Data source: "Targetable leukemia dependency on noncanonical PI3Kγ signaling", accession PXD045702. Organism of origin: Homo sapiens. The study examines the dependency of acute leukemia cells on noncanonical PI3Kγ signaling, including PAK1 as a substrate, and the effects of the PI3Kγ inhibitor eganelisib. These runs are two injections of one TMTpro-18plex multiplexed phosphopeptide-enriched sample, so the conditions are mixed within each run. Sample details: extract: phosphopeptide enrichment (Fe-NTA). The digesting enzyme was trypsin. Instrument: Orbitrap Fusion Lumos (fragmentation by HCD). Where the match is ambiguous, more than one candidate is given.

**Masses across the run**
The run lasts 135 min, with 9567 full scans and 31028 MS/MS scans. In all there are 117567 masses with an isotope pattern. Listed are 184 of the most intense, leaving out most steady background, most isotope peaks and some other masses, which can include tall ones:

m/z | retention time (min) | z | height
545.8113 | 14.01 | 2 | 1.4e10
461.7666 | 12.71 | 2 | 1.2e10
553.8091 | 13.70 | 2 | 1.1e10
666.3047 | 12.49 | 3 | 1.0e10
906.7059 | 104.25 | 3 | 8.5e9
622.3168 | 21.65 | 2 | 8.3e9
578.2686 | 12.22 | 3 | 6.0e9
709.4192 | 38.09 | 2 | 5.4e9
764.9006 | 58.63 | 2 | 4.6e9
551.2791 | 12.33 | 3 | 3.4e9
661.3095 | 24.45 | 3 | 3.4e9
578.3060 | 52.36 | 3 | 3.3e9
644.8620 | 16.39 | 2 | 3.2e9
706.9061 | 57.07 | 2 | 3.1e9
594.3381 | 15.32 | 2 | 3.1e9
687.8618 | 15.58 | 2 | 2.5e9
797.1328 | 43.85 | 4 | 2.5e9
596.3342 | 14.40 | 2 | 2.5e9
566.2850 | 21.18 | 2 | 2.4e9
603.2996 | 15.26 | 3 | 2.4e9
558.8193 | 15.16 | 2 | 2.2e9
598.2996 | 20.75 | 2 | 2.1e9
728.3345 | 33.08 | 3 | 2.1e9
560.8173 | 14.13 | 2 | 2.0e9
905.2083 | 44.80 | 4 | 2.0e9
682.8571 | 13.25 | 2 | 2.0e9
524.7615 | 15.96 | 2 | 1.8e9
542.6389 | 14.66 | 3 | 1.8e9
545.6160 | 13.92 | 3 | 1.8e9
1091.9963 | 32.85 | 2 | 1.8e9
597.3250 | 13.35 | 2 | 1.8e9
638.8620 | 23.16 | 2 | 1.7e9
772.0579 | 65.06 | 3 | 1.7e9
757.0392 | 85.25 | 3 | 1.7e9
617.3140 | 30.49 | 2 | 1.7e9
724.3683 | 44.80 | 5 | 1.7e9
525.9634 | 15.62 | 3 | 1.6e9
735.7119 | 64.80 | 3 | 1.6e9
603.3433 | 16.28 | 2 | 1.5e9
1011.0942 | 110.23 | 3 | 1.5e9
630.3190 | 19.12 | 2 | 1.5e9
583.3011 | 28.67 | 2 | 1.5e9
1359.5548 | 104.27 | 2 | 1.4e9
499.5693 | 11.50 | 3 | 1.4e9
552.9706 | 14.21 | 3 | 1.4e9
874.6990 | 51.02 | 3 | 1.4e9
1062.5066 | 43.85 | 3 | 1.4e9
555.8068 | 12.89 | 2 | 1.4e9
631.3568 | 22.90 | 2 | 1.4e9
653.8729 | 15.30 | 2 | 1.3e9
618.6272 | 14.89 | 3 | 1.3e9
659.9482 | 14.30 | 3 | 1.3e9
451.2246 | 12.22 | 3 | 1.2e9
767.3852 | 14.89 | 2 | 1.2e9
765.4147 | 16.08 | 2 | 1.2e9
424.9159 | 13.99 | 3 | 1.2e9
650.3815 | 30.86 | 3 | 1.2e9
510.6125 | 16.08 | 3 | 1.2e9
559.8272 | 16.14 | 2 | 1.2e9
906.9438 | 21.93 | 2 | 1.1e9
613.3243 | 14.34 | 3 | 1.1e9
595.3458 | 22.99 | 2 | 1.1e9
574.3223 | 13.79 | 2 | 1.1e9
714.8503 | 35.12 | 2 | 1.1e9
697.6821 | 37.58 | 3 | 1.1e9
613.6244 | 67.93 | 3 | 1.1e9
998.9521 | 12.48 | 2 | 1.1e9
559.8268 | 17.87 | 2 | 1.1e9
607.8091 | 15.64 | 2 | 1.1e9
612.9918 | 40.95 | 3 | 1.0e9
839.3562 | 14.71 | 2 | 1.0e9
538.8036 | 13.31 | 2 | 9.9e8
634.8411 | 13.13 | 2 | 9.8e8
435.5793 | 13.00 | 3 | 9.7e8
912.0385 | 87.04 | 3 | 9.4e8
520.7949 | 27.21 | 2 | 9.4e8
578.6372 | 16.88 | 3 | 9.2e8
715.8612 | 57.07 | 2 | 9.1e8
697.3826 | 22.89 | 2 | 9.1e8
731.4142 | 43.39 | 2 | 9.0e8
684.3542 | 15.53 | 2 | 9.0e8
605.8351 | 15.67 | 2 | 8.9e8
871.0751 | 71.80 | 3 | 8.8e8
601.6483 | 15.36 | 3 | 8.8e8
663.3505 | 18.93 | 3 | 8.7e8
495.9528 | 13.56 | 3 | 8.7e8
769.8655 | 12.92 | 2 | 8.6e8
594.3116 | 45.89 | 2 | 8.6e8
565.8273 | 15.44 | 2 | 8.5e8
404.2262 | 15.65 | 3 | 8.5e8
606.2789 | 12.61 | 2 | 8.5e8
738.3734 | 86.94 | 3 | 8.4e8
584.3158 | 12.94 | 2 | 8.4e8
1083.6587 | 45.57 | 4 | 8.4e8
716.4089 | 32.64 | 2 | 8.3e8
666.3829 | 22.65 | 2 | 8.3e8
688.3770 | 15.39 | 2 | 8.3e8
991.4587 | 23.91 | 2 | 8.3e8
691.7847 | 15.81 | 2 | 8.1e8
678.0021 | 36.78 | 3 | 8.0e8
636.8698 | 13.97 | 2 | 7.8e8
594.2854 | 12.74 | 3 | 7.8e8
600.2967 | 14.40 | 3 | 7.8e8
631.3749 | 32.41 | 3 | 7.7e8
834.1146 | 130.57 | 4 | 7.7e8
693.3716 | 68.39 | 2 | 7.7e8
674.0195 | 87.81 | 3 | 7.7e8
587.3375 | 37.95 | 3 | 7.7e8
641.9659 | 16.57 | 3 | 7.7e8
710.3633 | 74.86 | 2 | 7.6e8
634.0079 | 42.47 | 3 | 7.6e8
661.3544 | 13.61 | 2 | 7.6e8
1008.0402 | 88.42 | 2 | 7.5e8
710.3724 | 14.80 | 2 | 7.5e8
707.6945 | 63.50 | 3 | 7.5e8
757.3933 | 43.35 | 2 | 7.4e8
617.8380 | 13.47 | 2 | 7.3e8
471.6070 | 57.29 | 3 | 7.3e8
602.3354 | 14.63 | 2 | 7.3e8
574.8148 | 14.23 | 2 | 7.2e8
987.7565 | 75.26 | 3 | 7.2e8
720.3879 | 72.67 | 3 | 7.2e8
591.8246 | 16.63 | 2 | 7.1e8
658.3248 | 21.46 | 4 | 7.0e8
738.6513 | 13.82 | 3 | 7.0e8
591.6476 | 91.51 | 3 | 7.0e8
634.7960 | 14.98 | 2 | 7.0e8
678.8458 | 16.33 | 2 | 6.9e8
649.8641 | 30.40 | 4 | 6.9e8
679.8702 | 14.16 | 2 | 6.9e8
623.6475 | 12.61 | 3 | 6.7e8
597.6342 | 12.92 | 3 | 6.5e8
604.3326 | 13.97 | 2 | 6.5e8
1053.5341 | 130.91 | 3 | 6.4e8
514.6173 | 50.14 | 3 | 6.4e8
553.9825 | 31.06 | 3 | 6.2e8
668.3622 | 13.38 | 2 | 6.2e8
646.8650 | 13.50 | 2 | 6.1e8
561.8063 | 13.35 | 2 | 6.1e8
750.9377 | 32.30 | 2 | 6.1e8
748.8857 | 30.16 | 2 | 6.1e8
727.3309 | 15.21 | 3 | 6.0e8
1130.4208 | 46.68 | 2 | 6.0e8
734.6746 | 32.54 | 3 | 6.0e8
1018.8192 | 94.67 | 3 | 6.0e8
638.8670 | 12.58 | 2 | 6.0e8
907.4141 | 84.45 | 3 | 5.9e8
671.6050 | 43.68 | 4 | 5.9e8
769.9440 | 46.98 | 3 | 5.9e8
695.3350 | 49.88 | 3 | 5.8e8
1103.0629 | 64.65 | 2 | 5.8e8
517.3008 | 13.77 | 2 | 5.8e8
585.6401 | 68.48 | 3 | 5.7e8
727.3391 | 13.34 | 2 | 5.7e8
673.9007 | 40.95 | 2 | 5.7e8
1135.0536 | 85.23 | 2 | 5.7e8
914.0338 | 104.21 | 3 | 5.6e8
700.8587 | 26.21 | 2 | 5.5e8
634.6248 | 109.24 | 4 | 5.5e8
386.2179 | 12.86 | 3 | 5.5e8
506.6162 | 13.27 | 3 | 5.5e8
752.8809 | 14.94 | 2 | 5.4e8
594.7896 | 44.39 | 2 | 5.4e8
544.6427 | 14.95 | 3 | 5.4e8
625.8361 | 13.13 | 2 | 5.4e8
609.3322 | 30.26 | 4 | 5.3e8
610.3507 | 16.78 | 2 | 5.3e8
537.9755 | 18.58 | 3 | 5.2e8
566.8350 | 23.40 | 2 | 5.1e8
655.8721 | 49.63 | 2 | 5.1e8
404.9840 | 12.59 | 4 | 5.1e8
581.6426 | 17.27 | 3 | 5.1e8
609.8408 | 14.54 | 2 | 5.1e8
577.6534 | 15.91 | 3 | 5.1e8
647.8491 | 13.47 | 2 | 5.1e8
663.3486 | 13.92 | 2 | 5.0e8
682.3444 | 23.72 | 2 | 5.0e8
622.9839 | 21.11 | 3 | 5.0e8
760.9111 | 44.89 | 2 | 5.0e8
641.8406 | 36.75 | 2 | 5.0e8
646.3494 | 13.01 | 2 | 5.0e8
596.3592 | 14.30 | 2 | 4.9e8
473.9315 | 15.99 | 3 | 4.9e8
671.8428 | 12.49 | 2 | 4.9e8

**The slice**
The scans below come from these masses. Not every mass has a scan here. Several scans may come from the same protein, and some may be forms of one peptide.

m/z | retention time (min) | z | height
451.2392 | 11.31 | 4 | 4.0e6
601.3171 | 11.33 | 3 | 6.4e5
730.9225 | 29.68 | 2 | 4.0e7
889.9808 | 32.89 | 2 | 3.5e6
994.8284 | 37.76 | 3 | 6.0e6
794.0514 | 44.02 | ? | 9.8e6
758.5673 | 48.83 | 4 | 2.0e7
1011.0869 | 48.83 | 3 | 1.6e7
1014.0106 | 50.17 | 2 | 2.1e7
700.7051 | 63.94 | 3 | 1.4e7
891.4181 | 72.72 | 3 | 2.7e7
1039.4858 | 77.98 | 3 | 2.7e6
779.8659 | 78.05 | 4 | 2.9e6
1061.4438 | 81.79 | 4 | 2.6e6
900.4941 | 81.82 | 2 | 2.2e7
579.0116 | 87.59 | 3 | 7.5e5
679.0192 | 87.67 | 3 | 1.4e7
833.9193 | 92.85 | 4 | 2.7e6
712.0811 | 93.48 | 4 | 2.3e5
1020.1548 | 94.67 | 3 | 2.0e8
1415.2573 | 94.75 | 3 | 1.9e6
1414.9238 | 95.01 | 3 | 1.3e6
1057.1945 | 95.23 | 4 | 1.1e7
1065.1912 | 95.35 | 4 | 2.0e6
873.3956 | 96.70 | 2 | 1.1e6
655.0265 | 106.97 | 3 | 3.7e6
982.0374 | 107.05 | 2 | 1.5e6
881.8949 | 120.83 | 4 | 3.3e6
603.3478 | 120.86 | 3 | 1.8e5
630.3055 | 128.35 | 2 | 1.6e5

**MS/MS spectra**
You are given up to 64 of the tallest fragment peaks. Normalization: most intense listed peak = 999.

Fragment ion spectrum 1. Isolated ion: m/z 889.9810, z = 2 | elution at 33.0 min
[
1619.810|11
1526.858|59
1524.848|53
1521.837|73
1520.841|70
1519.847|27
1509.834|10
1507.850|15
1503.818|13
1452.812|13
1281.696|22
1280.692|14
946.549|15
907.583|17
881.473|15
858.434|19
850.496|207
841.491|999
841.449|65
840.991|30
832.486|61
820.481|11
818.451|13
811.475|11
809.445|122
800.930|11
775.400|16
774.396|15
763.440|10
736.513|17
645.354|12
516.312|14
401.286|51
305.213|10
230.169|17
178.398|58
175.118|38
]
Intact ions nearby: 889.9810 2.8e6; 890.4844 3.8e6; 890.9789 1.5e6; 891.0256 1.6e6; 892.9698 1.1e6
Sequences that fit: {"[TMTpro]-S[Phospho]K[TMTpro]TEEDILR": "likely, 70%", "[TMTpro]-SK[TMTpro]T[Phospho]EEDILR": "unlikely, 20%"}
Source protein: AP-1 complex-associated regulatory protein (AP1AR, Q63HQ0)
Interpreted peaks (first sequence):
175.118 y_1
401.286 y_3
516.312 y_4
645.354 y_5
774.396 y_6
907.583 b_3-H3PO4
1280.692 b_6-H3PO4
840.991 precursor-H3PO4^2
305.213 cleaved tag
1281.696 b_6-H3PO4+i

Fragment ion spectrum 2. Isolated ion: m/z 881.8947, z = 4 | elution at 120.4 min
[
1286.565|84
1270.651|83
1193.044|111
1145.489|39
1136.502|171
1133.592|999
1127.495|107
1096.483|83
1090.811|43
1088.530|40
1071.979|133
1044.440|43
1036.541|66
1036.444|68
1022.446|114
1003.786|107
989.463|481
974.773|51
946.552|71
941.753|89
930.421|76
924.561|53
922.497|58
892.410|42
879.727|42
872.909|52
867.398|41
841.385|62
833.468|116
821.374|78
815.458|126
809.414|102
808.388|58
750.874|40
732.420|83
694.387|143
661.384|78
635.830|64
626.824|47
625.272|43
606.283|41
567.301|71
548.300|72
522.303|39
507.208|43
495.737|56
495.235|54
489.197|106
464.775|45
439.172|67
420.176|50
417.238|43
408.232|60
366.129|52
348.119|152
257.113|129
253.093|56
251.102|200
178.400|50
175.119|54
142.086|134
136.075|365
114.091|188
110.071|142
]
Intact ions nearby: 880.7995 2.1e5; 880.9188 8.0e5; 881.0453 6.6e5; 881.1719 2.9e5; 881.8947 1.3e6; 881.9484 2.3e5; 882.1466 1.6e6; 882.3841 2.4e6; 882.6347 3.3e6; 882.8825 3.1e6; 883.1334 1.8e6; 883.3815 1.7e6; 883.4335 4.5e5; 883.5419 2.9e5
Sequences that fit: {"[TMTpro]-ENLATLFGDMEDLT[Phospho]DEEEVPASQSTENR": "likely, 80%", "[TMTpro]-ENLAT[Phospho]LFGDMEDLTDEEEVPASQSTENR": "unlikely, 5%"}
Source protein: Protein MCM10 homolog (MCM10, Q7L590)
Interpreted peaks (first sequence):
175.119 y_1
606.283 y_5
821.374 y_7
892.410 y_8
989.463 y_9
495.235 y_9^2
1088.530 y_10
548.300 b_2
661.384 b_3
732.420 b_4
833.468 b_5
946.552 b_6
815.458 b_5-H2O
489.197 int MEDL
495.737 y_9^2+i

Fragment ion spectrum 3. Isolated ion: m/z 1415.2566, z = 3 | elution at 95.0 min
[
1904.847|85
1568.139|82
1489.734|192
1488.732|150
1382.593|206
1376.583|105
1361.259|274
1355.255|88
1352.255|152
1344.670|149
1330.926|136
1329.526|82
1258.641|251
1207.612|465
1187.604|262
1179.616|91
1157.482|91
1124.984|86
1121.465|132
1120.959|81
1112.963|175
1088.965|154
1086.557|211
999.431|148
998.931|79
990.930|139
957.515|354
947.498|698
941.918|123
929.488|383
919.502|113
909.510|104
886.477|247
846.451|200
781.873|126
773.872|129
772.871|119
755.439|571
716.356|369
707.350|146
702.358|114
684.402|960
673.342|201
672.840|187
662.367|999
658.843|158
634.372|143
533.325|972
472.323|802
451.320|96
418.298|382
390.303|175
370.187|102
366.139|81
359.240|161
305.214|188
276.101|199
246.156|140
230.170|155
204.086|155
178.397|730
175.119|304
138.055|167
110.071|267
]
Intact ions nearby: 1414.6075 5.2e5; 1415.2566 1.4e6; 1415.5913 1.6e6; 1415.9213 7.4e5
Sequences that fit: {"[TMTpro]-IDEPSTPYHSMM[Oxidation]GDDEDAC[Carbamidomethyl]S[Phospho]DTEATEAMAPDILAR at M+2": "probable, 85%", "[TMTpro]-IDEPSTPYHSM[Oxidation]MGDDEDAC[Carbamidomethyl]S[Phospho]DTEATEAMAPDILAR at M+2": "unlikely, 10%"}
Source protein: Protein phosphatase inhibitor 2 (PPP1R2, P41236)
Interpreted peaks (first sequence):
175.119 y_1
246.156 y_2
359.240 y_3
472.323 y_4
684.402 y_6
755.439 y_7
886.477 y_8
957.515 y_9
1086.557 y_10
1187.604 y_11
1258.641 y_12
1488.732 y_14
418.298 b_1
533.325 b_2
662.367 b_3
846.451 b_5
947.498 b_6
1207.612 b_8
1344.670 b_9
672.840 b_9^2
716.356 b_10^2
781.873 b_11^2
998.931 b_15^2
1120.959 b_17^2
929.488 b_6-H2O
707.350 b_10-H2O^2
772.871 b_11-H2O^2
390.303 a_1
634.372 a_3
919.502 a_6
1179.616 a_8
110.071 immonium H
305.214 cleaved tag
673.342 b_9^2+i
999.431 b_15^2+i
1121.465 b_17^2+i
1489.734 y_14+i

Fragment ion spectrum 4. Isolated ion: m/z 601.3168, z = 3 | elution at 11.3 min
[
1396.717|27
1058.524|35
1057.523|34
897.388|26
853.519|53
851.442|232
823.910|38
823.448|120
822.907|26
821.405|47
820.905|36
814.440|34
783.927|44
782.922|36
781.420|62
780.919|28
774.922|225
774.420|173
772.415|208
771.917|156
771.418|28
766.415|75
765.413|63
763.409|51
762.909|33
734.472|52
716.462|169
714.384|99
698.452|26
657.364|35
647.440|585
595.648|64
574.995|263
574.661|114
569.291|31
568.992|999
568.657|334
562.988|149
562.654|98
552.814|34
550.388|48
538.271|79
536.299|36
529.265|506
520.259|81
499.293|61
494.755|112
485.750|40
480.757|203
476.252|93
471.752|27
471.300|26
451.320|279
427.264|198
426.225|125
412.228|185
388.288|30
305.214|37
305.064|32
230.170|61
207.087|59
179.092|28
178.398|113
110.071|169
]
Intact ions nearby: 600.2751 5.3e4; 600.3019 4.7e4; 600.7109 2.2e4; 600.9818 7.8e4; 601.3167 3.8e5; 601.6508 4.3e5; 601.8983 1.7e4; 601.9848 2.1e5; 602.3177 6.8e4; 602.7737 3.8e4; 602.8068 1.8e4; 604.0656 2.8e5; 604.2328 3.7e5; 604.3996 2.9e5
Sequences that fit: {"[TMTpro]-GHTGGHHS[Phospho]PVK[TMTpro]": "confident, 99%"}
Source protein: Selenocysteine lyase (SCLY, Q96I15)
Interpreted peaks:
451.320 y_1
550.388 y_2
647.440 y_3
814.440 y_4
476.252 y_5^2
499.293 b_2
657.364 b_4
714.384 b_5
851.442 b_6
426.225 b_6^2
494.755 b_7^2
716.462 y_4-H3PO4
853.519 y_5-H3PO4
427.264 y_5-H3PO4^2
552.814 y_8-H3PO4^2
485.750 b_7-H2O^2
1057.523 b_8-H3PO4
529.265 b_8-H3PO4^2
471.300 a_2
823.448 a_6
568.657 precursor-H3PO4^3
305.064 int HS[Phospho]
110.071 immonium H
305.214 cleaved tag
1058.524 b_8-H3PO4+i

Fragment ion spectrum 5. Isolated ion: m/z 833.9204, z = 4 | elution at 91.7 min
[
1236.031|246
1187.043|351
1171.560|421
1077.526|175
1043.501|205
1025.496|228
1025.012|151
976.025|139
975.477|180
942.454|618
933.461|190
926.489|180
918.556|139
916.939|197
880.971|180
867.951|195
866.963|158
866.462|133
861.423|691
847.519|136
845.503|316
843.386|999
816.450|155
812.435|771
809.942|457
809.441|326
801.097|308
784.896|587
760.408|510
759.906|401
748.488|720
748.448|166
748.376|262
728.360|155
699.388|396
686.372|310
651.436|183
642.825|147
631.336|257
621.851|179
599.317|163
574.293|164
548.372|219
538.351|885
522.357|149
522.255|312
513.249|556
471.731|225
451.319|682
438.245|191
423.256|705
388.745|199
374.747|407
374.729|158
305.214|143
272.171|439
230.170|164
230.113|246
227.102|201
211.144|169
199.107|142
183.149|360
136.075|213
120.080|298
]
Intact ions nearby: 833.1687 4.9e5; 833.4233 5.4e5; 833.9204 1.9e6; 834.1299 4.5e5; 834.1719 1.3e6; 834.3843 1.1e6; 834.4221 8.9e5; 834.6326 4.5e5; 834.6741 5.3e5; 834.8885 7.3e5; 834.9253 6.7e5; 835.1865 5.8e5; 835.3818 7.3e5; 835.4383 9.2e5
Sequences that fit: {"[TMTpro]-YMEDVTQIVVEPEPTAEEK[TMTpro]PS[Phospho]PR": "confident, 98%"}
Source protein: Protein phosphatase 1D (PPM1D, O15297)
Interpreted peaks:
272.171 y_2
748.376 y_10^2
861.423 y_12^2
975.477 y_14^2
1025.012 y_15^2
599.317 b_2
728.360 b_3
843.386 b_4
942.454 b_5
1043.501 b_6
1171.560 b_7
438.245 y_4-H3PO4
699.388 y_10-H3PO4^2
812.435 y_12-H3PO4^2
916.939 y_13-H2O^2
926.489 y_14-H3PO4^2
976.025 y_15-H3PO4^2
1025.496 b_6-H2O
136.075 immonium Y
305.214 cleaved tag

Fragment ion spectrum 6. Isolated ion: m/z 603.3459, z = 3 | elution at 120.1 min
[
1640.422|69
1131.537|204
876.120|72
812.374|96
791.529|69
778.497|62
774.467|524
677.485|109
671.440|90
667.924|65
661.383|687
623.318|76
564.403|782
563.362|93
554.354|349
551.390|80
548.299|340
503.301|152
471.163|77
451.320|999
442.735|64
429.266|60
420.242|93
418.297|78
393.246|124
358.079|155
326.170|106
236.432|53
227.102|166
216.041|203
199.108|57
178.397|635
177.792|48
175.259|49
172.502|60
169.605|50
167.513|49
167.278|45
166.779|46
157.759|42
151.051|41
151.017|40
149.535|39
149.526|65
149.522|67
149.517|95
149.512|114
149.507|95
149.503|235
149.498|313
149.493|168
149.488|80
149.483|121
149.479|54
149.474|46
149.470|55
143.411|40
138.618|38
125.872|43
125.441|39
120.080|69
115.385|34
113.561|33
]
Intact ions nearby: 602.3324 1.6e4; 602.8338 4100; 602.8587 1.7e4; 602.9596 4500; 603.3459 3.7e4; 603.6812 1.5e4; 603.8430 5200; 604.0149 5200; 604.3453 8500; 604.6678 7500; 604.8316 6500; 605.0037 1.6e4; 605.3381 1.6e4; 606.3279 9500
Sequences that fit: {"[TMTpro]-DQLIY[Phospho]NLLK[TMTpro]": "confident, 99%"}
Source protein: L-lactate dehydrogenase A chain (LDHA, P00338)
Interpreted peaks:
451.320 y_1
564.403 y_2
677.485 y_3
791.529 y_4
420.242 b_1
548.299 b_2
661.383 b_3
774.467 b_4
1131.537 b_6
358.079 int Y[Phospho]N
471.163 int IY[Phospho]N
216.041 immonium Y(ph)

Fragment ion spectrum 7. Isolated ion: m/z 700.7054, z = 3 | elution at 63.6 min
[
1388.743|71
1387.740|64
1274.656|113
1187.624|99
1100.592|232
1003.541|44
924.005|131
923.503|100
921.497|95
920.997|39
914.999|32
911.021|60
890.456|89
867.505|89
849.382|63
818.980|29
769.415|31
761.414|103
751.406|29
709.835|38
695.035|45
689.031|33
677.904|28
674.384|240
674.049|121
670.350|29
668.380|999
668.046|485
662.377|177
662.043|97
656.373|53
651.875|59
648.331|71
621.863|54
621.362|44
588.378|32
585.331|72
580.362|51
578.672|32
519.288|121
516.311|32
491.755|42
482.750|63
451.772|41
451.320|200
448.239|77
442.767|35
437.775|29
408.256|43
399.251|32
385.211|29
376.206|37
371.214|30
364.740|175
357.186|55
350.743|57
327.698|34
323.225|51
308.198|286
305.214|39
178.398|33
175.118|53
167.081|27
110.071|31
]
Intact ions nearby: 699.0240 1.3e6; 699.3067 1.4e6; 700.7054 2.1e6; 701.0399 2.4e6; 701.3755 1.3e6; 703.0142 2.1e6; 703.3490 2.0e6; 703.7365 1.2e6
Sequences that fit: {"[TMTpro]-RAT[Phospho]ISSPLELEGTVSR": "confident, 99%"}
Source protein: BLOC-1-related complex subunit 6 (BORCS6, Q96GS4)
Interpreted peaks:
175.118 y_1
519.288 y_5
648.331 y_6
761.414 y_7
890.456 y_8
1003.541 y_9
1100.592 y_10
1187.624 y_11
1274.656 y_12
1387.740 y_13
357.186 b_3^2
670.350 b_9^2
308.198 b_3-H3PO4^2
364.740 b_4-H3PO4^2
408.256 b_5-H3PO4^2
448.239 b_5-H2O^2
451.772 b_6-H3PO4^2
491.755 b_6-H2O^2
621.362 b_9-H3PO4^2
677.904 b_10-H3PO4^2
668.046 precursor-H3PO4^3
695.035 precursor-NH3^3
385.211 int ISSP
305.214 cleaved tag
621.863 b_9-H3PO4^2+i
668.380 precursor-H3PO4^3+i
1388.743 y_13+i

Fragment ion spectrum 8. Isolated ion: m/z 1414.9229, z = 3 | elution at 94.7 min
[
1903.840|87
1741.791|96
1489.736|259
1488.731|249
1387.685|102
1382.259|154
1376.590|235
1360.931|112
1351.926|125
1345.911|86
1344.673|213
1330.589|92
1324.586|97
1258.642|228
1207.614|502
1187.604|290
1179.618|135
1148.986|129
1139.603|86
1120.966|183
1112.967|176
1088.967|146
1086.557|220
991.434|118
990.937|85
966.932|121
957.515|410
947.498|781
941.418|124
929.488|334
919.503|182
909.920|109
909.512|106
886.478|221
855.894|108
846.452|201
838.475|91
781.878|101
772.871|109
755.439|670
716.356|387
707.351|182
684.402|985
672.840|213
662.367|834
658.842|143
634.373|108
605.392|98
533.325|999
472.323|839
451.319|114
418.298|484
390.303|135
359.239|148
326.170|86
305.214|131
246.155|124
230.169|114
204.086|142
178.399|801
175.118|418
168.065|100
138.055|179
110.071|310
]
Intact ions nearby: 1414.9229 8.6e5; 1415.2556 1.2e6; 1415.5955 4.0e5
Sequences that fit: {"[TMTpro]-IDEPSTPYHSMM[Oxidation]GDDEDAC[Carbamidomethyl]S[Phospho]DTEATEAMAPDILAR at M+1": "probable, 85%", "[TMTpro]-IDEPSTPYHSM[Oxidation]MGDDEDAC[Carbamidomethyl]S[Phospho]DTEATEAMAPDILAR at M+1": "unlikely, 10%"}
Source protein: Protein phosphatase inhibitor 2 (PPP1R2, P41236)
Interpreted peaks (first sequence):
175.118 y_1
246.155 y_2
359.239 y_3
472.323 y_4
684.402 y_6
755.439 y_7
886.478 y_8
957.515 y_9
1086.557 y_10
1187.604 y_11
1258.642 y_12
1387.685 y_13
1488.731 y_14
418.298 b_1
533.325 b_2
662.367 b_3
846.452 b_5
947.498 b_6
1207.614 b_8
1344.673 b_9
672.840 b_9^2
716.356 b_10^2
781.878 b_11^2
941.418 b_14^2
1120.966 b_17^2
1903.840 y_18-H3PO4
929.488 b_6-H2O
707.351 b_10-H2O^2
772.871 b_11-H2O^2
390.303 a_1
634.373 a_3
919.503 a_6
1179.618 a_8
326.170 int PDI
110.071 immonium H
305.214 cleaved tag
1489.736 y_14+i

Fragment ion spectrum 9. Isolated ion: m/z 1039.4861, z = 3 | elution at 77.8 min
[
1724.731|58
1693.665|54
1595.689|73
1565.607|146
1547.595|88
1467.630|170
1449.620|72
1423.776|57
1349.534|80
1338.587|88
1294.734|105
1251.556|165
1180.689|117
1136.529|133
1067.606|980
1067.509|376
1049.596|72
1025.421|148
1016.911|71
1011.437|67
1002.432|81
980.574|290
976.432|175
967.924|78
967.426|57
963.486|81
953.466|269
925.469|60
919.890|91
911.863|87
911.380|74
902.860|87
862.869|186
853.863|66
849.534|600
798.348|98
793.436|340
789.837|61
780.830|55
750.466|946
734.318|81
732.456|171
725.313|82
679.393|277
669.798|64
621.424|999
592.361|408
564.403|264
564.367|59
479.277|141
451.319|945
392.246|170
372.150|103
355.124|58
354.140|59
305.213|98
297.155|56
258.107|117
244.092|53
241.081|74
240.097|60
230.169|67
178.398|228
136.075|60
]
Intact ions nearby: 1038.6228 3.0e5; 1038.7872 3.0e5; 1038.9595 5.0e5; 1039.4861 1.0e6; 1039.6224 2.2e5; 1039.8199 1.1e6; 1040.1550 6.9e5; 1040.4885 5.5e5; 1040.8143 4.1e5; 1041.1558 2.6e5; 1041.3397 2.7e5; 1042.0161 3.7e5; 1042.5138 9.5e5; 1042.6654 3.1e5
Sequences that fit: {"[TMTpro]-SSLSNC[Carbamidomethyl]NS[Phospho]DSEQENISMVEGLK[TMTpro]": "probable, 90%", "[TMTpro]-SSLSNC[Carbamidomethyl]NSDS[Phospho]EQENISMVEGLK[TMTpro]": "unlikely, 5%"}
Source protein: SHC SH2 domain-binding protein 1 (SHCBP1, Q8NEM2)
Interpreted peaks (first sequence):
451.319 y_1
564.403 y_2
621.424 y_3
750.466 y_4
849.534 y_5
980.574 y_6
1067.606 y_7
1180.689 y_8
1294.734 y_9
1423.776 y_10
392.246 b_1
479.277 b_2
592.361 b_3
679.393 b_4
793.436 b_5
953.466 b_6
1067.509 b_7
1349.534 b_9
1565.607 b_11
1693.665 b_12
732.456 y_4-H2O
1049.596 y_7-H2O
1136.529 b_8-H3PO4
1251.556 b_9-H3PO4
1338.587 b_10-H3PO4
1467.630 b_11-H3PO4
1547.595 b_11-H2O
1595.689 b_12-H3PO4
1724.731 b_13-H3PO4
564.367 a_3
925.469 a_6
240.097 int EQ-H2O
244.092 int EN
258.107 int EQ
354.140 int QEN-H2O
372.150 int QEN
305.213 cleaved tag

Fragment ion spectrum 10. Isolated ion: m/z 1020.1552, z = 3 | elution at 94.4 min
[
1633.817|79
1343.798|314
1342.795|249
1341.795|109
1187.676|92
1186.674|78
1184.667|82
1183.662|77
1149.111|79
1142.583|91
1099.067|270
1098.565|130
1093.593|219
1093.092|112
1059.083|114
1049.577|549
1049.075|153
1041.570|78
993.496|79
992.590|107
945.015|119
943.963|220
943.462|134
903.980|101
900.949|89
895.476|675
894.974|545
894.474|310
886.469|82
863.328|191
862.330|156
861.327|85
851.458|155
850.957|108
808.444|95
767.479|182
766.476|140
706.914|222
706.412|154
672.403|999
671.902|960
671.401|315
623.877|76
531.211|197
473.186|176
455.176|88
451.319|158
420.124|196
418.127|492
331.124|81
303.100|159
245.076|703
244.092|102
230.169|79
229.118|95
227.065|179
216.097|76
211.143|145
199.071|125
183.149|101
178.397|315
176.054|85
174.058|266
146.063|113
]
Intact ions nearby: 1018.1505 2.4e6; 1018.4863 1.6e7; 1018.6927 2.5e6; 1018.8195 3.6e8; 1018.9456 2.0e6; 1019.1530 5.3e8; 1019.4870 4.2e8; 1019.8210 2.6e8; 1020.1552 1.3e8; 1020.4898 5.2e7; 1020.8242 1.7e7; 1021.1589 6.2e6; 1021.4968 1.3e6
Sequences that fit: unknown

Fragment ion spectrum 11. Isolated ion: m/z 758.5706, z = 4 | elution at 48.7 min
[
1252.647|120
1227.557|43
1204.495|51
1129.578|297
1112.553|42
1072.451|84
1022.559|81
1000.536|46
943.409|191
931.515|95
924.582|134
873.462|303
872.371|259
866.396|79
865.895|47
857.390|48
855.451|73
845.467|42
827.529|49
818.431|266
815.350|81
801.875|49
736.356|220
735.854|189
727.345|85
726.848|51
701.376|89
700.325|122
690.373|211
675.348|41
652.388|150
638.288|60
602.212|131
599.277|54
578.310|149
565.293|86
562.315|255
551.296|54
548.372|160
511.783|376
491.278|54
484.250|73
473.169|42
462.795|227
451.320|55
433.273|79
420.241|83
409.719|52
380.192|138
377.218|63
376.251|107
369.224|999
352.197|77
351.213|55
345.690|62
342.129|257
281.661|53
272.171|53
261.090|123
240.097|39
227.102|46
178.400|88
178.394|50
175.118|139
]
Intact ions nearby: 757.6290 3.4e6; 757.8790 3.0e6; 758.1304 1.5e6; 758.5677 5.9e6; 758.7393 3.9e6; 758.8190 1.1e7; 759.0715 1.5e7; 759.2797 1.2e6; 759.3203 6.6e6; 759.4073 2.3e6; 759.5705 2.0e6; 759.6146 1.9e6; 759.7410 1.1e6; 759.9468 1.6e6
Sequences that fit: {"[TMTpro]-AGEQQLS[Phospho]EPEDMEMEAGDTDDPPR": "confident, 99%"}
Source protein: Ubiquitin carboxyl-terminal hydrolase 7 (USP7, Q93009)
Interpreted peaks:
175.118 y_1
272.171 y_2
369.224 y_3
484.250 y_4
599.277 y_5
700.325 y_6
815.350 y_7
872.371 y_8
943.409 y_9
1072.451 y_10
376.251 b_1
433.273 b_2
562.315 b_3
690.373 b_4
818.431 b_5
931.515 b_6
1227.557 b_8
351.213 y_3-H2O
352.197 y_3-NH3
1000.536 b_7-H3PO4
1129.578 b_8-H3PO4
227.102 int EP
261.090 int ME
342.129 int PED
473.169 int PEDM
602.212 int PEDME

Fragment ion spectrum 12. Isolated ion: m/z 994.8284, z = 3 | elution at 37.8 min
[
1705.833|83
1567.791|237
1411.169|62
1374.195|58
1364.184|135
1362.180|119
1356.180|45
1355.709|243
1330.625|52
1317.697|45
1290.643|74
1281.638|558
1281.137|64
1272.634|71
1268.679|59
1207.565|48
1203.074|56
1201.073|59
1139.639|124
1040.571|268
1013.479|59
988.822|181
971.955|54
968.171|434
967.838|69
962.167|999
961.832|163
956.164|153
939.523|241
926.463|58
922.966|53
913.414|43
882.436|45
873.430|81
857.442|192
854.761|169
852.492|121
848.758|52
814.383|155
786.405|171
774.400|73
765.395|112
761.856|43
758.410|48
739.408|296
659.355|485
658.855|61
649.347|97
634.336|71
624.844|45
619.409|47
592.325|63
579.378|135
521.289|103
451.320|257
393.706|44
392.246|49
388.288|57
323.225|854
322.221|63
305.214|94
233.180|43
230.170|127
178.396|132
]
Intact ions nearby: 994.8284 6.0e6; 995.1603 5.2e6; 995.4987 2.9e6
Sequences that fit: no peptide assigned

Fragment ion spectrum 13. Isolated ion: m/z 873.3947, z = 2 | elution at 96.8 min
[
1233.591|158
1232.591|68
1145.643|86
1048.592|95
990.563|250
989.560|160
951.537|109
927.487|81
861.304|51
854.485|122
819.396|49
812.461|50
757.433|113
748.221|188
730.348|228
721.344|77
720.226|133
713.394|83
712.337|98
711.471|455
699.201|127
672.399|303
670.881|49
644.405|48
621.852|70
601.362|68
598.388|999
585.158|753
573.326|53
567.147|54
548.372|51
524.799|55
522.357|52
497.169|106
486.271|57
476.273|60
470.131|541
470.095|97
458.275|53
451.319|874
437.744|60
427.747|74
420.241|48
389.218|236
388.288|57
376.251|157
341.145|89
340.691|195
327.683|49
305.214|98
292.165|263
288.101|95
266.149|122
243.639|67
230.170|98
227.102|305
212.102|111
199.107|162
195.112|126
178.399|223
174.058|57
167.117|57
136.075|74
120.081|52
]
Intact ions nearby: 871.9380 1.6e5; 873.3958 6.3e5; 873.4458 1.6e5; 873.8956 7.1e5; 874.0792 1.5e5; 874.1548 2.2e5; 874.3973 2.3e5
Sequences that fit: {"[Acetyl]-MNPEY[Phospho]DYLFK[TMTpro]": "probable, 95%"}
Source protein: Ras-related protein Rab-1A (RAB1A, P62820) (or a close relative)
Interpreted peaks:
451.319 y_1
598.388 y_2
711.471 y_3
989.560 y_5
1232.591 y_6
174.058 b_1
288.101 b_2
497.169 b_4-NH3
341.145 int NPE
470.131 int PEY[Phospho]
585.158 int PEY[Phospho]D
748.221 int PEY[Phospho]DY
861.304 int PEY[Phospho]DYL
120.081 immonium F
136.075 immonium Y
305.214 cleaved tag

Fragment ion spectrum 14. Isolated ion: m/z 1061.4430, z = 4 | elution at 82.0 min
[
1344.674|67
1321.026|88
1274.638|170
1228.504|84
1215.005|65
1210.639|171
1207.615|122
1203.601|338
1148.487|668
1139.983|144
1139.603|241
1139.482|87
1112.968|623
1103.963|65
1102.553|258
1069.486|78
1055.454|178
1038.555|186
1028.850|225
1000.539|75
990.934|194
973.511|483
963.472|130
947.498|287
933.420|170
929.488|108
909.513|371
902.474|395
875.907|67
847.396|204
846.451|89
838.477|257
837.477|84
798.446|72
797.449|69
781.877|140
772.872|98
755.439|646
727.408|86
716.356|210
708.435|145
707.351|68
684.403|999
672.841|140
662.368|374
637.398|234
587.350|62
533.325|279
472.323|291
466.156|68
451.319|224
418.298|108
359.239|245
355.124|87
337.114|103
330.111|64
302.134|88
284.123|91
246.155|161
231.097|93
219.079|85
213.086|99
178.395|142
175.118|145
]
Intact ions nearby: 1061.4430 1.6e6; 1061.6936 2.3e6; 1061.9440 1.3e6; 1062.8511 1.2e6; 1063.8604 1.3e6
Sequences that fit: {"[TMTpro]-IDEPSTPYHSMMGDDEDAC[Carbamidomethyl]S[Phospho]DTEATEAM[Oxidation]APDILAR at M+1": "possible, 55%", "[TMTpro]-IDEPSTPYHSMMGDDEDAC[Carbamidomethyl]SDT[Phospho]EATEAM[Oxidation]APDILAR at M+1": "possible, 45%"}
Source protein: Protein phosphatase inhibitor 2 (PPP1R2, P41236)
Interpreted peaks (first sequence):
175.118 y_1
246.155 y_2
359.239 y_3
472.323 y_4
587.350 y_5
684.403 y_6
755.439 y_7
902.474 y_8
973.511 y_9
1102.553 y_10
1203.601 y_11
1274.638 y_12
418.298 b_1
533.325 b_2
662.368 b_3
846.451 b_5
947.498 b_6
1207.615 b_8
1344.674 b_9
672.841 b_9^2
716.356 b_10^2
781.877 b_11^2
847.396 b_12^2
875.907 b_13^2
933.420 b_14^2
990.934 b_15^2
1055.454 b_16^2
1112.968 b_17^2
1148.487 b_18^2
1228.504 b_19^2
838.477 y_8-CH4SO
909.513 y_9-CH4SO
1038.555 y_10-CH4SO
1139.603 y_11-CH4SO
1210.639 y_12-CH4SO
1139.983 y_21-H3PO4^2
929.488 b_6-H2O
707.351 b_10-H2O^2
772.872 b_11-H2O^2
1103.963 b_17-H2O^2
1139.482 b_18-H2O^2
213.086 int PD
219.079 int SM
231.097 int TE
284.123 int APD
302.134 int TEA

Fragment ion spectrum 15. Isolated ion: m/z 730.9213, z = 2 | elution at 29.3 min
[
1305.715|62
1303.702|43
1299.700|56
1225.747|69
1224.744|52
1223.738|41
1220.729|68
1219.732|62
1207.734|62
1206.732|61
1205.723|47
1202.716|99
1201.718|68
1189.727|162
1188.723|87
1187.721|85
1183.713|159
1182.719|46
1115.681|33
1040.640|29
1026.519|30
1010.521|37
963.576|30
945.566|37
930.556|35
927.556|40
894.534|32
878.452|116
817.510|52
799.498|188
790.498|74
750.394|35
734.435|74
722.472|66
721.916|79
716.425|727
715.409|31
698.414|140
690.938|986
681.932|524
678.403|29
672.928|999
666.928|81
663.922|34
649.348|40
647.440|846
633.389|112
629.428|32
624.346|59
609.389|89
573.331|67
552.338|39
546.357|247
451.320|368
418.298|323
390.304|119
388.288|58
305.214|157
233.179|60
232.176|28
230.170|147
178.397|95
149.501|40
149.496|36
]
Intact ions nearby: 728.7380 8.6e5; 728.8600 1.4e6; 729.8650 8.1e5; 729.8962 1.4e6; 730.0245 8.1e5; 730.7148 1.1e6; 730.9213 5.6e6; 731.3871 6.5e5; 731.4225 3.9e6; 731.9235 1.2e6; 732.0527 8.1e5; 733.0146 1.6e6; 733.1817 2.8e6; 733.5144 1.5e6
Sequences that fit: {"[TMTpro]-IQST[Phospho]PVK[TMTpro]": "probable, 95%"}
Source protein: Ras-related protein Rab-1A (RAB1A, P62820)
Interpreted peaks:
451.320 y_1
647.440 y_3
418.298 b_1
546.357 b_2
633.389 b_3
1010.521 b_6
629.428 y_3-H2O
817.510 y_5-H3PO4
945.566 y_6-H3PO4
1026.519 y_6-NH3
716.425 b_4-H3PO4
390.304 a_1
681.932 precursor-H3PO4^2
721.916 precursor-H2O^2
305.214 cleaved tag

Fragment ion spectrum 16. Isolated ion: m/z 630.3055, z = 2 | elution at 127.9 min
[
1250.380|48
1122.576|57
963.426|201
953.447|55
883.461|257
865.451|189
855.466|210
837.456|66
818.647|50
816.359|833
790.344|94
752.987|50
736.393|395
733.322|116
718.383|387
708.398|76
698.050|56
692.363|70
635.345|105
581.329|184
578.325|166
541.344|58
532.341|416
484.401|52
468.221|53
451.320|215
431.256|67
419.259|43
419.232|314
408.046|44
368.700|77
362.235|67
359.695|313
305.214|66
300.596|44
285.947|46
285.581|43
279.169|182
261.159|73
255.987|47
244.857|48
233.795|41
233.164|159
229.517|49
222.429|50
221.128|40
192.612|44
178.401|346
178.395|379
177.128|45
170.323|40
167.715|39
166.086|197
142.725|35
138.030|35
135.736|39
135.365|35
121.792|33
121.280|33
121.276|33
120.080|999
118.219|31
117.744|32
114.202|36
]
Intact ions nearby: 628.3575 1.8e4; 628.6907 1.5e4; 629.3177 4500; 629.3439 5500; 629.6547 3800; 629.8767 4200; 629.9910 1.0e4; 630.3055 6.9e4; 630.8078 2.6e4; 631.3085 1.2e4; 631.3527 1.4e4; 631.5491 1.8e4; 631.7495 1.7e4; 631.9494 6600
Sequences that fit: {"[TMTpro]-GS[Phospho]FGTFLF": "confident, 99%"}
Source protein: SHC SH2 domain-binding protein 1 (SHCBP1, Q8NEM2)
Interpreted peaks:
166.086 y_1
279.169 y_2
362.235 b_1
733.322 b_4
261.159 y_2-H2O
431.256 b_2-H3PO4
578.325 b_3-H3PO4
635.345 b_4-H3PO4
736.393 b_5-H3PO4
816.359 b_5-H2O
883.461 b_6-H3PO4
963.426 b_6-H2O
419.232 int GTFL
120.080 immonium F
305.214 cleaved tag

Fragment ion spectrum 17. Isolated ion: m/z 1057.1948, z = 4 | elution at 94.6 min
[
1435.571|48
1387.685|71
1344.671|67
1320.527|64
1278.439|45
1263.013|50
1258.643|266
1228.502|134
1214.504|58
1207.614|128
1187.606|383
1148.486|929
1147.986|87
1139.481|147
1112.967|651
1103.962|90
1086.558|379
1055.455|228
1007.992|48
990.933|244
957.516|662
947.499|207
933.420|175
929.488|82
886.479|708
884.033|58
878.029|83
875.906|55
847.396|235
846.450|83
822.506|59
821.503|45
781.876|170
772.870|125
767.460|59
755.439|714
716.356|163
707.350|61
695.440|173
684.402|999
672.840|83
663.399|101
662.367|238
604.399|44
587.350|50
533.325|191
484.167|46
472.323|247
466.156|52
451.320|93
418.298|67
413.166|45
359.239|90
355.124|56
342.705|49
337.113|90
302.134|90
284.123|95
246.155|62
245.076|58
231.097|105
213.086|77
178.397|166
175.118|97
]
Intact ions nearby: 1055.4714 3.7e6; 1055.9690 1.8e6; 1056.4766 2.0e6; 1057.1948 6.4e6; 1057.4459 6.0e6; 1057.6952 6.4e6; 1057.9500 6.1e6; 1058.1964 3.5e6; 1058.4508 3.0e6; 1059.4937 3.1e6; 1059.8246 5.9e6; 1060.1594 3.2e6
Sequences that fit: {"[TMTpro]-IDEPSTPYHSMMGDDEDAC[Carbamidomethyl]S[Phospho]DTEATEAMAPDILAR": "probable, 85%", "[TMTpro]-IDEPSTPYHSMMGDDEDAC[Carbamidomethyl]SDT[Phospho]EATEAMAPDILAR": "unlikely, 15%"}
Source protein: Protein phosphatase inhibitor 2 (PPP1R2, P41236)
Interpreted peaks (first sequence):
175.118 y_1
246.155 y_2
359.239 y_3
472.323 y_4
587.350 y_5
684.402 y_6
342.705 y_6^2
755.439 y_7
886.479 y_8
957.516 y_9
1086.558 y_10
1187.606 y_11
1258.643 y_12
1387.685 y_13
418.298 b_1
533.325 b_2
662.367 b_3
846.450 b_5
947.499 b_6
1207.614 b_8
1344.671 b_9
672.840 b_9^2
716.356 b_10^2
781.876 b_11^2
847.396 b_12^2
875.906 b_13^2
933.420 b_14^2
990.933 b_15^2
1055.455 b_16^2
1112.967 b_17^2
1148.486 b_18^2
1228.502 b_19^2
929.488 b_6-H2O
707.350 b_10-H2O^2
772.870 b_11-H2O^2
1103.962 b_17-H2O^2
1139.481 b_18-H2O^2
1263.013 b_20-H3PO4^2
1320.527 b_21-H3PO4^2
1435.571 b_23-H3PO4^2
213.086 int PD
231.097 int TE
245.076 int DE
284.123 int APD
302.134 int TEA

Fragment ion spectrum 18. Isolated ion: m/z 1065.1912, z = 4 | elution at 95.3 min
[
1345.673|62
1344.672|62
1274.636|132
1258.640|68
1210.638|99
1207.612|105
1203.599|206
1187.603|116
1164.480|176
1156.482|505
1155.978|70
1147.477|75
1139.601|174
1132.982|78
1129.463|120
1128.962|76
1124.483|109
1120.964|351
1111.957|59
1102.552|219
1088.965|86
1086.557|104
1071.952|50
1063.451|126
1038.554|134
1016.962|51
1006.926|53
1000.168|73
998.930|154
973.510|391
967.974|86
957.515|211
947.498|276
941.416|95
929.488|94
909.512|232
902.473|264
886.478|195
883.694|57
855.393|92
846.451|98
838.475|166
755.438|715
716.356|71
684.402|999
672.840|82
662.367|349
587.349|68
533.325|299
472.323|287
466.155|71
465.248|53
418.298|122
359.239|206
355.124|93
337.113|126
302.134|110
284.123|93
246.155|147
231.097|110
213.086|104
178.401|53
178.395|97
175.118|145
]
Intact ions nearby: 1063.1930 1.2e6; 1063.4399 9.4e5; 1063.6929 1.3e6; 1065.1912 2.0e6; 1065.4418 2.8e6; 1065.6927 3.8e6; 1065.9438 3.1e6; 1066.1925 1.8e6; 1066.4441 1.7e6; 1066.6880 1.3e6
Sequences that fit: {"[TMTpro]-IDEPSTPYHSMM[Oxidation]GDDEDAC[Carbamidomethyl]S[Phospho]DTEATEAM[Oxidation]APDILAR": "possible, 40%", "[TMTpro]-IDEPSTPYHSM[Oxidation]MGDDEDAC[Carbamidomethyl]S[Phospho]DTEATEAM[Oxidation]APDILAR": "unlikely, 35%", "[TMTpro]-IDEPSTPYHSM[Oxidation]MGDDEDAC[Carbamidomethyl]SDT[Phospho]EATEAM[Oxidation]APDILAR": "unlikely, 20%"}
Source protein: Protein phosphatase inhibitor 2 (PPP1R2, P41236)
Interpreted peaks (first sequence):
175.118 y_1
246.155 y_2
359.239 y_3
472.323 y_4
587.349 y_5
684.402 y_6
755.438 y_7
902.473 y_8
973.510 y_9
1102.552 y_10
1203.599 y_11
1274.636 y_12
418.298 b_1
533.325 b_2
662.367 b_3
846.451 b_5
947.498 b_6
1207.612 b_8
1344.672 b_9
672.840 b_9^2
716.356 b_10^2
855.393 b_12^2
941.416 b_14^2
998.930 b_15^2
1063.451 b_16^2
1120.964 b_17^2
1156.482 b_18^2
838.475 y_8-CH4SO
909.512 y_9-CH4SO
1038.554 y_10-CH4SO
1139.601 y_11-CH4SO
1210.638 y_12-CH4SO
929.488 b_6-H2O
1111.957 b_17-H2O^2
1147.477 b_18-H2O^2
213.086 int PD
231.097 int TE
284.123 int APD
302.134 int TEA
1345.673 b_9+i

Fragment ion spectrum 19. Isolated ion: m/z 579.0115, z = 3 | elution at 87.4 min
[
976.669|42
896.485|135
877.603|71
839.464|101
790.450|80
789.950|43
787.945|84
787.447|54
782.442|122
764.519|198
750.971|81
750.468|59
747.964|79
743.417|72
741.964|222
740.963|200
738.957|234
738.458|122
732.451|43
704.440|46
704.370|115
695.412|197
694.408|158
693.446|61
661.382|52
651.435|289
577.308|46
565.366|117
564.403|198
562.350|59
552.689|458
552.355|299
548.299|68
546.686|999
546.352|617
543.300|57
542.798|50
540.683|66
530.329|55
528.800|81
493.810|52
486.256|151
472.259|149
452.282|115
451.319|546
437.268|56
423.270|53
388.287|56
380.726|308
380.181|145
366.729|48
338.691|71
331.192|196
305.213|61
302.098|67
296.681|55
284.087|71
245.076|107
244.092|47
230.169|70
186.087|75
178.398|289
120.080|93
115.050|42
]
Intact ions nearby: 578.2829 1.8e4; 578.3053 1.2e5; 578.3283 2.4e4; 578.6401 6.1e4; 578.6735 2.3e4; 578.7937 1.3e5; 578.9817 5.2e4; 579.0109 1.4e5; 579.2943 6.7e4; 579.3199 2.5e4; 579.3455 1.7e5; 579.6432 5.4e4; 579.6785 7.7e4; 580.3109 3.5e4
Sequences that fit: {"[TMTpro]-MRS[Phospho]VLISLK[TMTpro]": "confident, 99%"}
Source protein: Clathrin light chain A (CLTA, P09496)
Interpreted peaks:
451.319 y_1
564.403 y_2
651.435 y_3
764.519 y_4
877.603 y_5
976.669 y_6
296.681 b_2^2
380.181 b_3^2
486.256 b_5^2
542.798 b_6^2
661.382 b_3-H3PO4
331.192 b_3-H3PO4^2
380.726 b_4-H3PO4^2
437.268 b_5-H3PO4^2
493.810 b_6-H3PO4^2
577.308 b_7-H2O^2
546.352 precursor-H3PO4^3
305.213 cleaved tag
543.300 b_6^2+i
546.686 precursor-H3PO4^3+i

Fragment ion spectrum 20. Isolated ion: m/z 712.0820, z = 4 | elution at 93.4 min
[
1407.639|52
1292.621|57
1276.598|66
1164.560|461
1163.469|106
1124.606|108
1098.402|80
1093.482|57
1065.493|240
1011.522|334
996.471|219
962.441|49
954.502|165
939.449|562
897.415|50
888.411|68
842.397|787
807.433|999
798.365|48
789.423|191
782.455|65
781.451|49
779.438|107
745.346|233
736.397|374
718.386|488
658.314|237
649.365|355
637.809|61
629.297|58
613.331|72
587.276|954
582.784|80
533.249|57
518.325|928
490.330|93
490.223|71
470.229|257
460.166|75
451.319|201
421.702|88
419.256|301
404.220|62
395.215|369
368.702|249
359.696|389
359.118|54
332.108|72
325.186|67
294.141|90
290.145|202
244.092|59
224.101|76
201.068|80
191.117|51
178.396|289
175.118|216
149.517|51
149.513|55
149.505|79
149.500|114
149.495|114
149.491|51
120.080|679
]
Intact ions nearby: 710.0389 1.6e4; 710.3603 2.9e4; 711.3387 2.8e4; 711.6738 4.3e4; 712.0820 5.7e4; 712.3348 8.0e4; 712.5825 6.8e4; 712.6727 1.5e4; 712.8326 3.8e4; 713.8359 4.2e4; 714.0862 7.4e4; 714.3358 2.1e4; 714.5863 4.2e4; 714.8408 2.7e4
Sequences that fit: {"[TMTpro]-NVMSAFGLTDDQVS[Phospho]GPPSAPAEDR": "confident, 99%"}
Source protein: Protein TFG (TFG, Q92734)
Interpreted peaks:
175.118 y_1
290.145 y_2
490.223 y_4
587.276 y_5
294.141 y_5^2
658.314 y_6
745.346 y_7
842.397 y_8
421.702 y_8^2
939.449 y_9
470.229 y_9^2
996.471 y_10
1163.469 y_11
419.256 b_1
518.325 b_2
649.365 b_3
736.397 b_4
807.433 b_5
954.502 b_6
1011.522 b_7
1124.606 b_8
1065.493 y_11-H3PO4
533.249 y_11-H3PO4^2
1164.560 y_12-H3PO4
582.784 y_12-H3PO4^2
1292.621 y_13-H3PO4
1407.639 y_14-H3PO4
897.415 y_18-H3PO4^2
718.386 b_4-H2O
789.423 b_5-H2O
490.330 a_2
779.438 a_5
244.092 int DQ
332.108 int TDD
359.118 int DDQ
460.166 int TDDQ
120.080 immonium F

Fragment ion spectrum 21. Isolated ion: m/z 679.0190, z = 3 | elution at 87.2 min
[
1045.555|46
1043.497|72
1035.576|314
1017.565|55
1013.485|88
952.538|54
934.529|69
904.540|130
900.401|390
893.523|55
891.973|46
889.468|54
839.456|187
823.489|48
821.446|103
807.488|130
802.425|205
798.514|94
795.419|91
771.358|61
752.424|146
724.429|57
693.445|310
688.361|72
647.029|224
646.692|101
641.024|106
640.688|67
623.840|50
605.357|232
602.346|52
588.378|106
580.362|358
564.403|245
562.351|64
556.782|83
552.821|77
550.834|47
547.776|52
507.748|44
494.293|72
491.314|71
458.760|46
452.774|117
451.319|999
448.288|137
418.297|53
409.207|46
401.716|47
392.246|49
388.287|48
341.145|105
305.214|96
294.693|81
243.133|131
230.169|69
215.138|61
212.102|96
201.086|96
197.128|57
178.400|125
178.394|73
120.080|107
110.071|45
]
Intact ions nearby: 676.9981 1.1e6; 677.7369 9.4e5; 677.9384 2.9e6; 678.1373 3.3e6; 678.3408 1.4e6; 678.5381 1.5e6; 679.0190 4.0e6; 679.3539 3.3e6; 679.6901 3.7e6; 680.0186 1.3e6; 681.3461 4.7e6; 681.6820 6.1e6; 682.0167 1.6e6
Sequences that fit: {"[TMTpro]-IS[Phospho]DAELEAELEK[TMTpro]": "confident, 99%"}
Source protein: Charged multivesicular body protein 7 (CHMP7, Q8WUX9)
Interpreted peaks:
451.319 y_1
580.362 y_2
693.445 y_3
893.523 y_5
418.297 b_1
771.358 b_4
900.401 b_5
1013.485 b_6
562.351 y_2-H2O
623.840 y_8-H2O^2
602.346 b_3-H3PO4
802.425 b_5-H3PO4
305.214 cleaved tag

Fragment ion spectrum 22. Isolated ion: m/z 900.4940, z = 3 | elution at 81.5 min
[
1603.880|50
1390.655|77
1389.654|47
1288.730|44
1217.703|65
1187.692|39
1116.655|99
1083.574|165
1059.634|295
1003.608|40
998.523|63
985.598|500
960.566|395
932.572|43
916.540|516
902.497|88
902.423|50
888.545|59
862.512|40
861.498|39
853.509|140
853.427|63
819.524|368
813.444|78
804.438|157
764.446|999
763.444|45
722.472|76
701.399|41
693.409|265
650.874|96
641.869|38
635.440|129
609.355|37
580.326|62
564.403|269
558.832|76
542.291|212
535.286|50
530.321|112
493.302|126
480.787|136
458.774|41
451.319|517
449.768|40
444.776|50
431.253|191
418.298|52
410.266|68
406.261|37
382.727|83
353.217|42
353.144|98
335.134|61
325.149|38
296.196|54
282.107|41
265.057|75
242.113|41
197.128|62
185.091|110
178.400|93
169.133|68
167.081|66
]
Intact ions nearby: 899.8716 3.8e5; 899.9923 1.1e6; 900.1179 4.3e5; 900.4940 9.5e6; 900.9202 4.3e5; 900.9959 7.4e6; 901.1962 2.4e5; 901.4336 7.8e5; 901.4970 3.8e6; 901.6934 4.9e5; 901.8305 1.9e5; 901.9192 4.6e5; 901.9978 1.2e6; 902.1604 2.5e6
Sequences that fit: no peptide assigned

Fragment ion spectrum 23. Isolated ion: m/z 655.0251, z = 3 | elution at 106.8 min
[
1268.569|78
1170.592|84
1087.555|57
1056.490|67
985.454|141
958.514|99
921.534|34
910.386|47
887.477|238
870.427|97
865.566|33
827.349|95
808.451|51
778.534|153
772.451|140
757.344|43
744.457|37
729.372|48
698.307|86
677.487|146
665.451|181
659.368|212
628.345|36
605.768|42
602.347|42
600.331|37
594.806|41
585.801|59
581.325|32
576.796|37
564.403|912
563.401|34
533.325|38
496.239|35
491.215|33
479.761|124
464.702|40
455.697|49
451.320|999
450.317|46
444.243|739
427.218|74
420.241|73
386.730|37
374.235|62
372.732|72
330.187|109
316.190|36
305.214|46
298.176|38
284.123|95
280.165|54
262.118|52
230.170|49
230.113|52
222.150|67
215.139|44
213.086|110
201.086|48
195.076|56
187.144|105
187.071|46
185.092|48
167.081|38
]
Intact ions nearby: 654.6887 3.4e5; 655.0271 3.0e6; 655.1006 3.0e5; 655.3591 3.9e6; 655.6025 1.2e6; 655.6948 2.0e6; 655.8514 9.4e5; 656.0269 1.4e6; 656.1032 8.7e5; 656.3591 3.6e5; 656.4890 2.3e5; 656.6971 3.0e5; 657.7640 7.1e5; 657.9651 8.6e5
Sequences that fit: {"[TMTpro]-DLS[Phospho]GLDAETLLK[TMTpro]": "confident, 99%"}
Source protein: Tyrosine-protein phosphatase non-receptor type 6 (PTPN6, P29350)
Interpreted peaks:
451.320 y_1
564.403 y_2
677.487 y_3
778.534 y_4
420.241 b_1
533.325 b_2
757.344 b_4
870.427 b_5
985.454 b_6
1056.490 b_7
602.347 b_3-H3PO4
659.368 b_4-H3PO4
772.451 b_5-H3PO4
887.477 b_6-H3PO4
958.514 b_7-H3PO4
1087.555 b_8-H3PO4
1268.569 b_9-H2O
187.071 int DA
187.144 int TL-CO
201.086 int AE
215.139 int TL
305.214 cleaved tag

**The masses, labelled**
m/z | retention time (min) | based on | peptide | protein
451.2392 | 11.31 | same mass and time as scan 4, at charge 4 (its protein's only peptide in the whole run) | [TMTpro]-GHTGGHHS[Phospho]PVK[TMTpro] | SCLY (rests on one peptide)
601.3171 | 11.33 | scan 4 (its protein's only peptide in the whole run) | [TMTpro]-GHTGGHHS[Phospho]PVK[TMTpro] | SCLY (rests on one peptide)
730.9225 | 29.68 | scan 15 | [TMTpro]-IQST[Phospho]PVK[TMTpro] | RAB1A
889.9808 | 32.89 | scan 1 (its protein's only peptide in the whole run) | [TMTpro]-S[Phospho]K[TMTpro]TEEDILR (site uncertain) | AP1AR (rests on one peptide)
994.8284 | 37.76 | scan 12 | unknown | -
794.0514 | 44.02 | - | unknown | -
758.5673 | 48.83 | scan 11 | [TMTpro]-AGEQQLS[Phospho]EPEDMEMEAGDTDDPPR | USP7
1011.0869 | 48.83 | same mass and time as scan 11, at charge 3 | [TMTpro]-AGEQQLS[Phospho]EPEDMEMEAGDTDDPPR | USP7
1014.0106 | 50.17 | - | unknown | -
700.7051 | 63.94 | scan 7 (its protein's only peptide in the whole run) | [TMTpro]-RAT[Phospho]ISSPLELEGTVSR | BORCS6 (rests on one peptide)
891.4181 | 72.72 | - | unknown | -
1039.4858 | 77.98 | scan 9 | [TMTpro]-SSLSNC[Carbamidomethyl]NS[Phospho]DSEQENISMVEGLK[TMTpro] (site uncertain) | SHCBP1
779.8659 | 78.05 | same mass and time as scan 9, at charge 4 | [TMTpro]-SSLSNC[Carbamidomethyl]NS[Phospho]DSEQENISMVEGLK[TMTpro] (site uncertain) | SHCBP1
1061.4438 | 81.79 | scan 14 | [TMTpro]-IDEPSTPYHSMMGDDEDAC[Carbamidomethyl]S[Phospho]DTEATEAM[Oxidation]APDILAR at M+1 (site uncertain) | PPP1R2
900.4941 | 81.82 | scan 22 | unknown | -
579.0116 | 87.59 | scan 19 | [TMTpro]-MRS[Phospho]VLISLK[TMTpro] | CLTA
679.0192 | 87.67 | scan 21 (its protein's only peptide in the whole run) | [TMTpro]-IS[Phospho]DAELEAELEK[TMTpro] | CHMP7 (rests on one peptide)
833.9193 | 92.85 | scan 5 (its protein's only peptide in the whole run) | [TMTpro]-YMEDVTQIVVEPEPTAEEK[TMTpro]PS[Phospho]PR | PPM1D (rests on one peptide)
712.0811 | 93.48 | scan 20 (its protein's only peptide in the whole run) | [TMTpro]-NVMSAFGLTDDQVS[Phospho]GPPSAPAEDR | TFG (rests on one peptide)
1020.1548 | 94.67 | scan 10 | unknown | -
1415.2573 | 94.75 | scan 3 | [TMTpro]-IDEPSTPYHSMM[Oxidation]GDDEDAC[Carbamidomethyl]S[Phospho]DTEATEAMAPDILAR at M+2 (site uncertain) | PPP1R2
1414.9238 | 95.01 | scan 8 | [TMTpro]-IDEPSTPYHSMM[Oxidation]GDDEDAC[Carbamidomethyl]S[Phospho]DTEATEAMAPDILAR at M+1 (site uncertain) | PPP1R2
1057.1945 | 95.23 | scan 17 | [TMTpro]-IDEPSTPYHSMMGDDEDAC[Carbamidomethyl]S[Phospho]DTEATEAMAPDILAR (site uncertain) | PPP1R2
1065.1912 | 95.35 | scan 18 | [TMTpro]-IDEPSTPYHSMM[Oxidation]GDDEDAC[Carbamidomethyl]S[Phospho]DTEATEAM[Oxidation]APDILAR (site uncertain) | PPP1R2
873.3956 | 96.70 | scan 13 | [Acetyl]-MNPEY[Phospho]DYLFK[TMTpro] | RAB1A (or a close relative)
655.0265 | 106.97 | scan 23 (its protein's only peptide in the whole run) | [TMTpro]-DLS[Phospho]GLDAETLLK[TMTpro] | PTPN6 (rests on one peptide)
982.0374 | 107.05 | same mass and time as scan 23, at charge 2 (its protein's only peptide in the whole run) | [TMTpro]-DLS[Phospho]GLDAETLLK[TMTpro] | PTPN6 (rests on one peptide)
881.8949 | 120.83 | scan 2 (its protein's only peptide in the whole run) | [TMTpro]-ENLATLFGDMEDLT[Phospho]DEEEVPASQSTENR (site uncertain) | MCM10 (rests on one peptide)
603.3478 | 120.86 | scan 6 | [TMTpro]-DQLIY[Phospho]NLLK[TMTpro] | LDHA
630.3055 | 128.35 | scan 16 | [TMTpro]-GS[Phospho]FGTFLF | SHCBP1

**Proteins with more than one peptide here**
- Scans 9 and 16: 2 peptides of SHC SH2 domain-binding protein 1 (SHCBP1, Q8NEM2). These scans cover residues 266-287 and 665-672 of its 672 residues.
- Scans 13 and 15: 2 peptides of Ras-related protein Rab-1A (RAB1A, P62820). These scans cover residues 4-13 and 192-198 of its 205 residues. 1 of the peptides could also come from a close relative.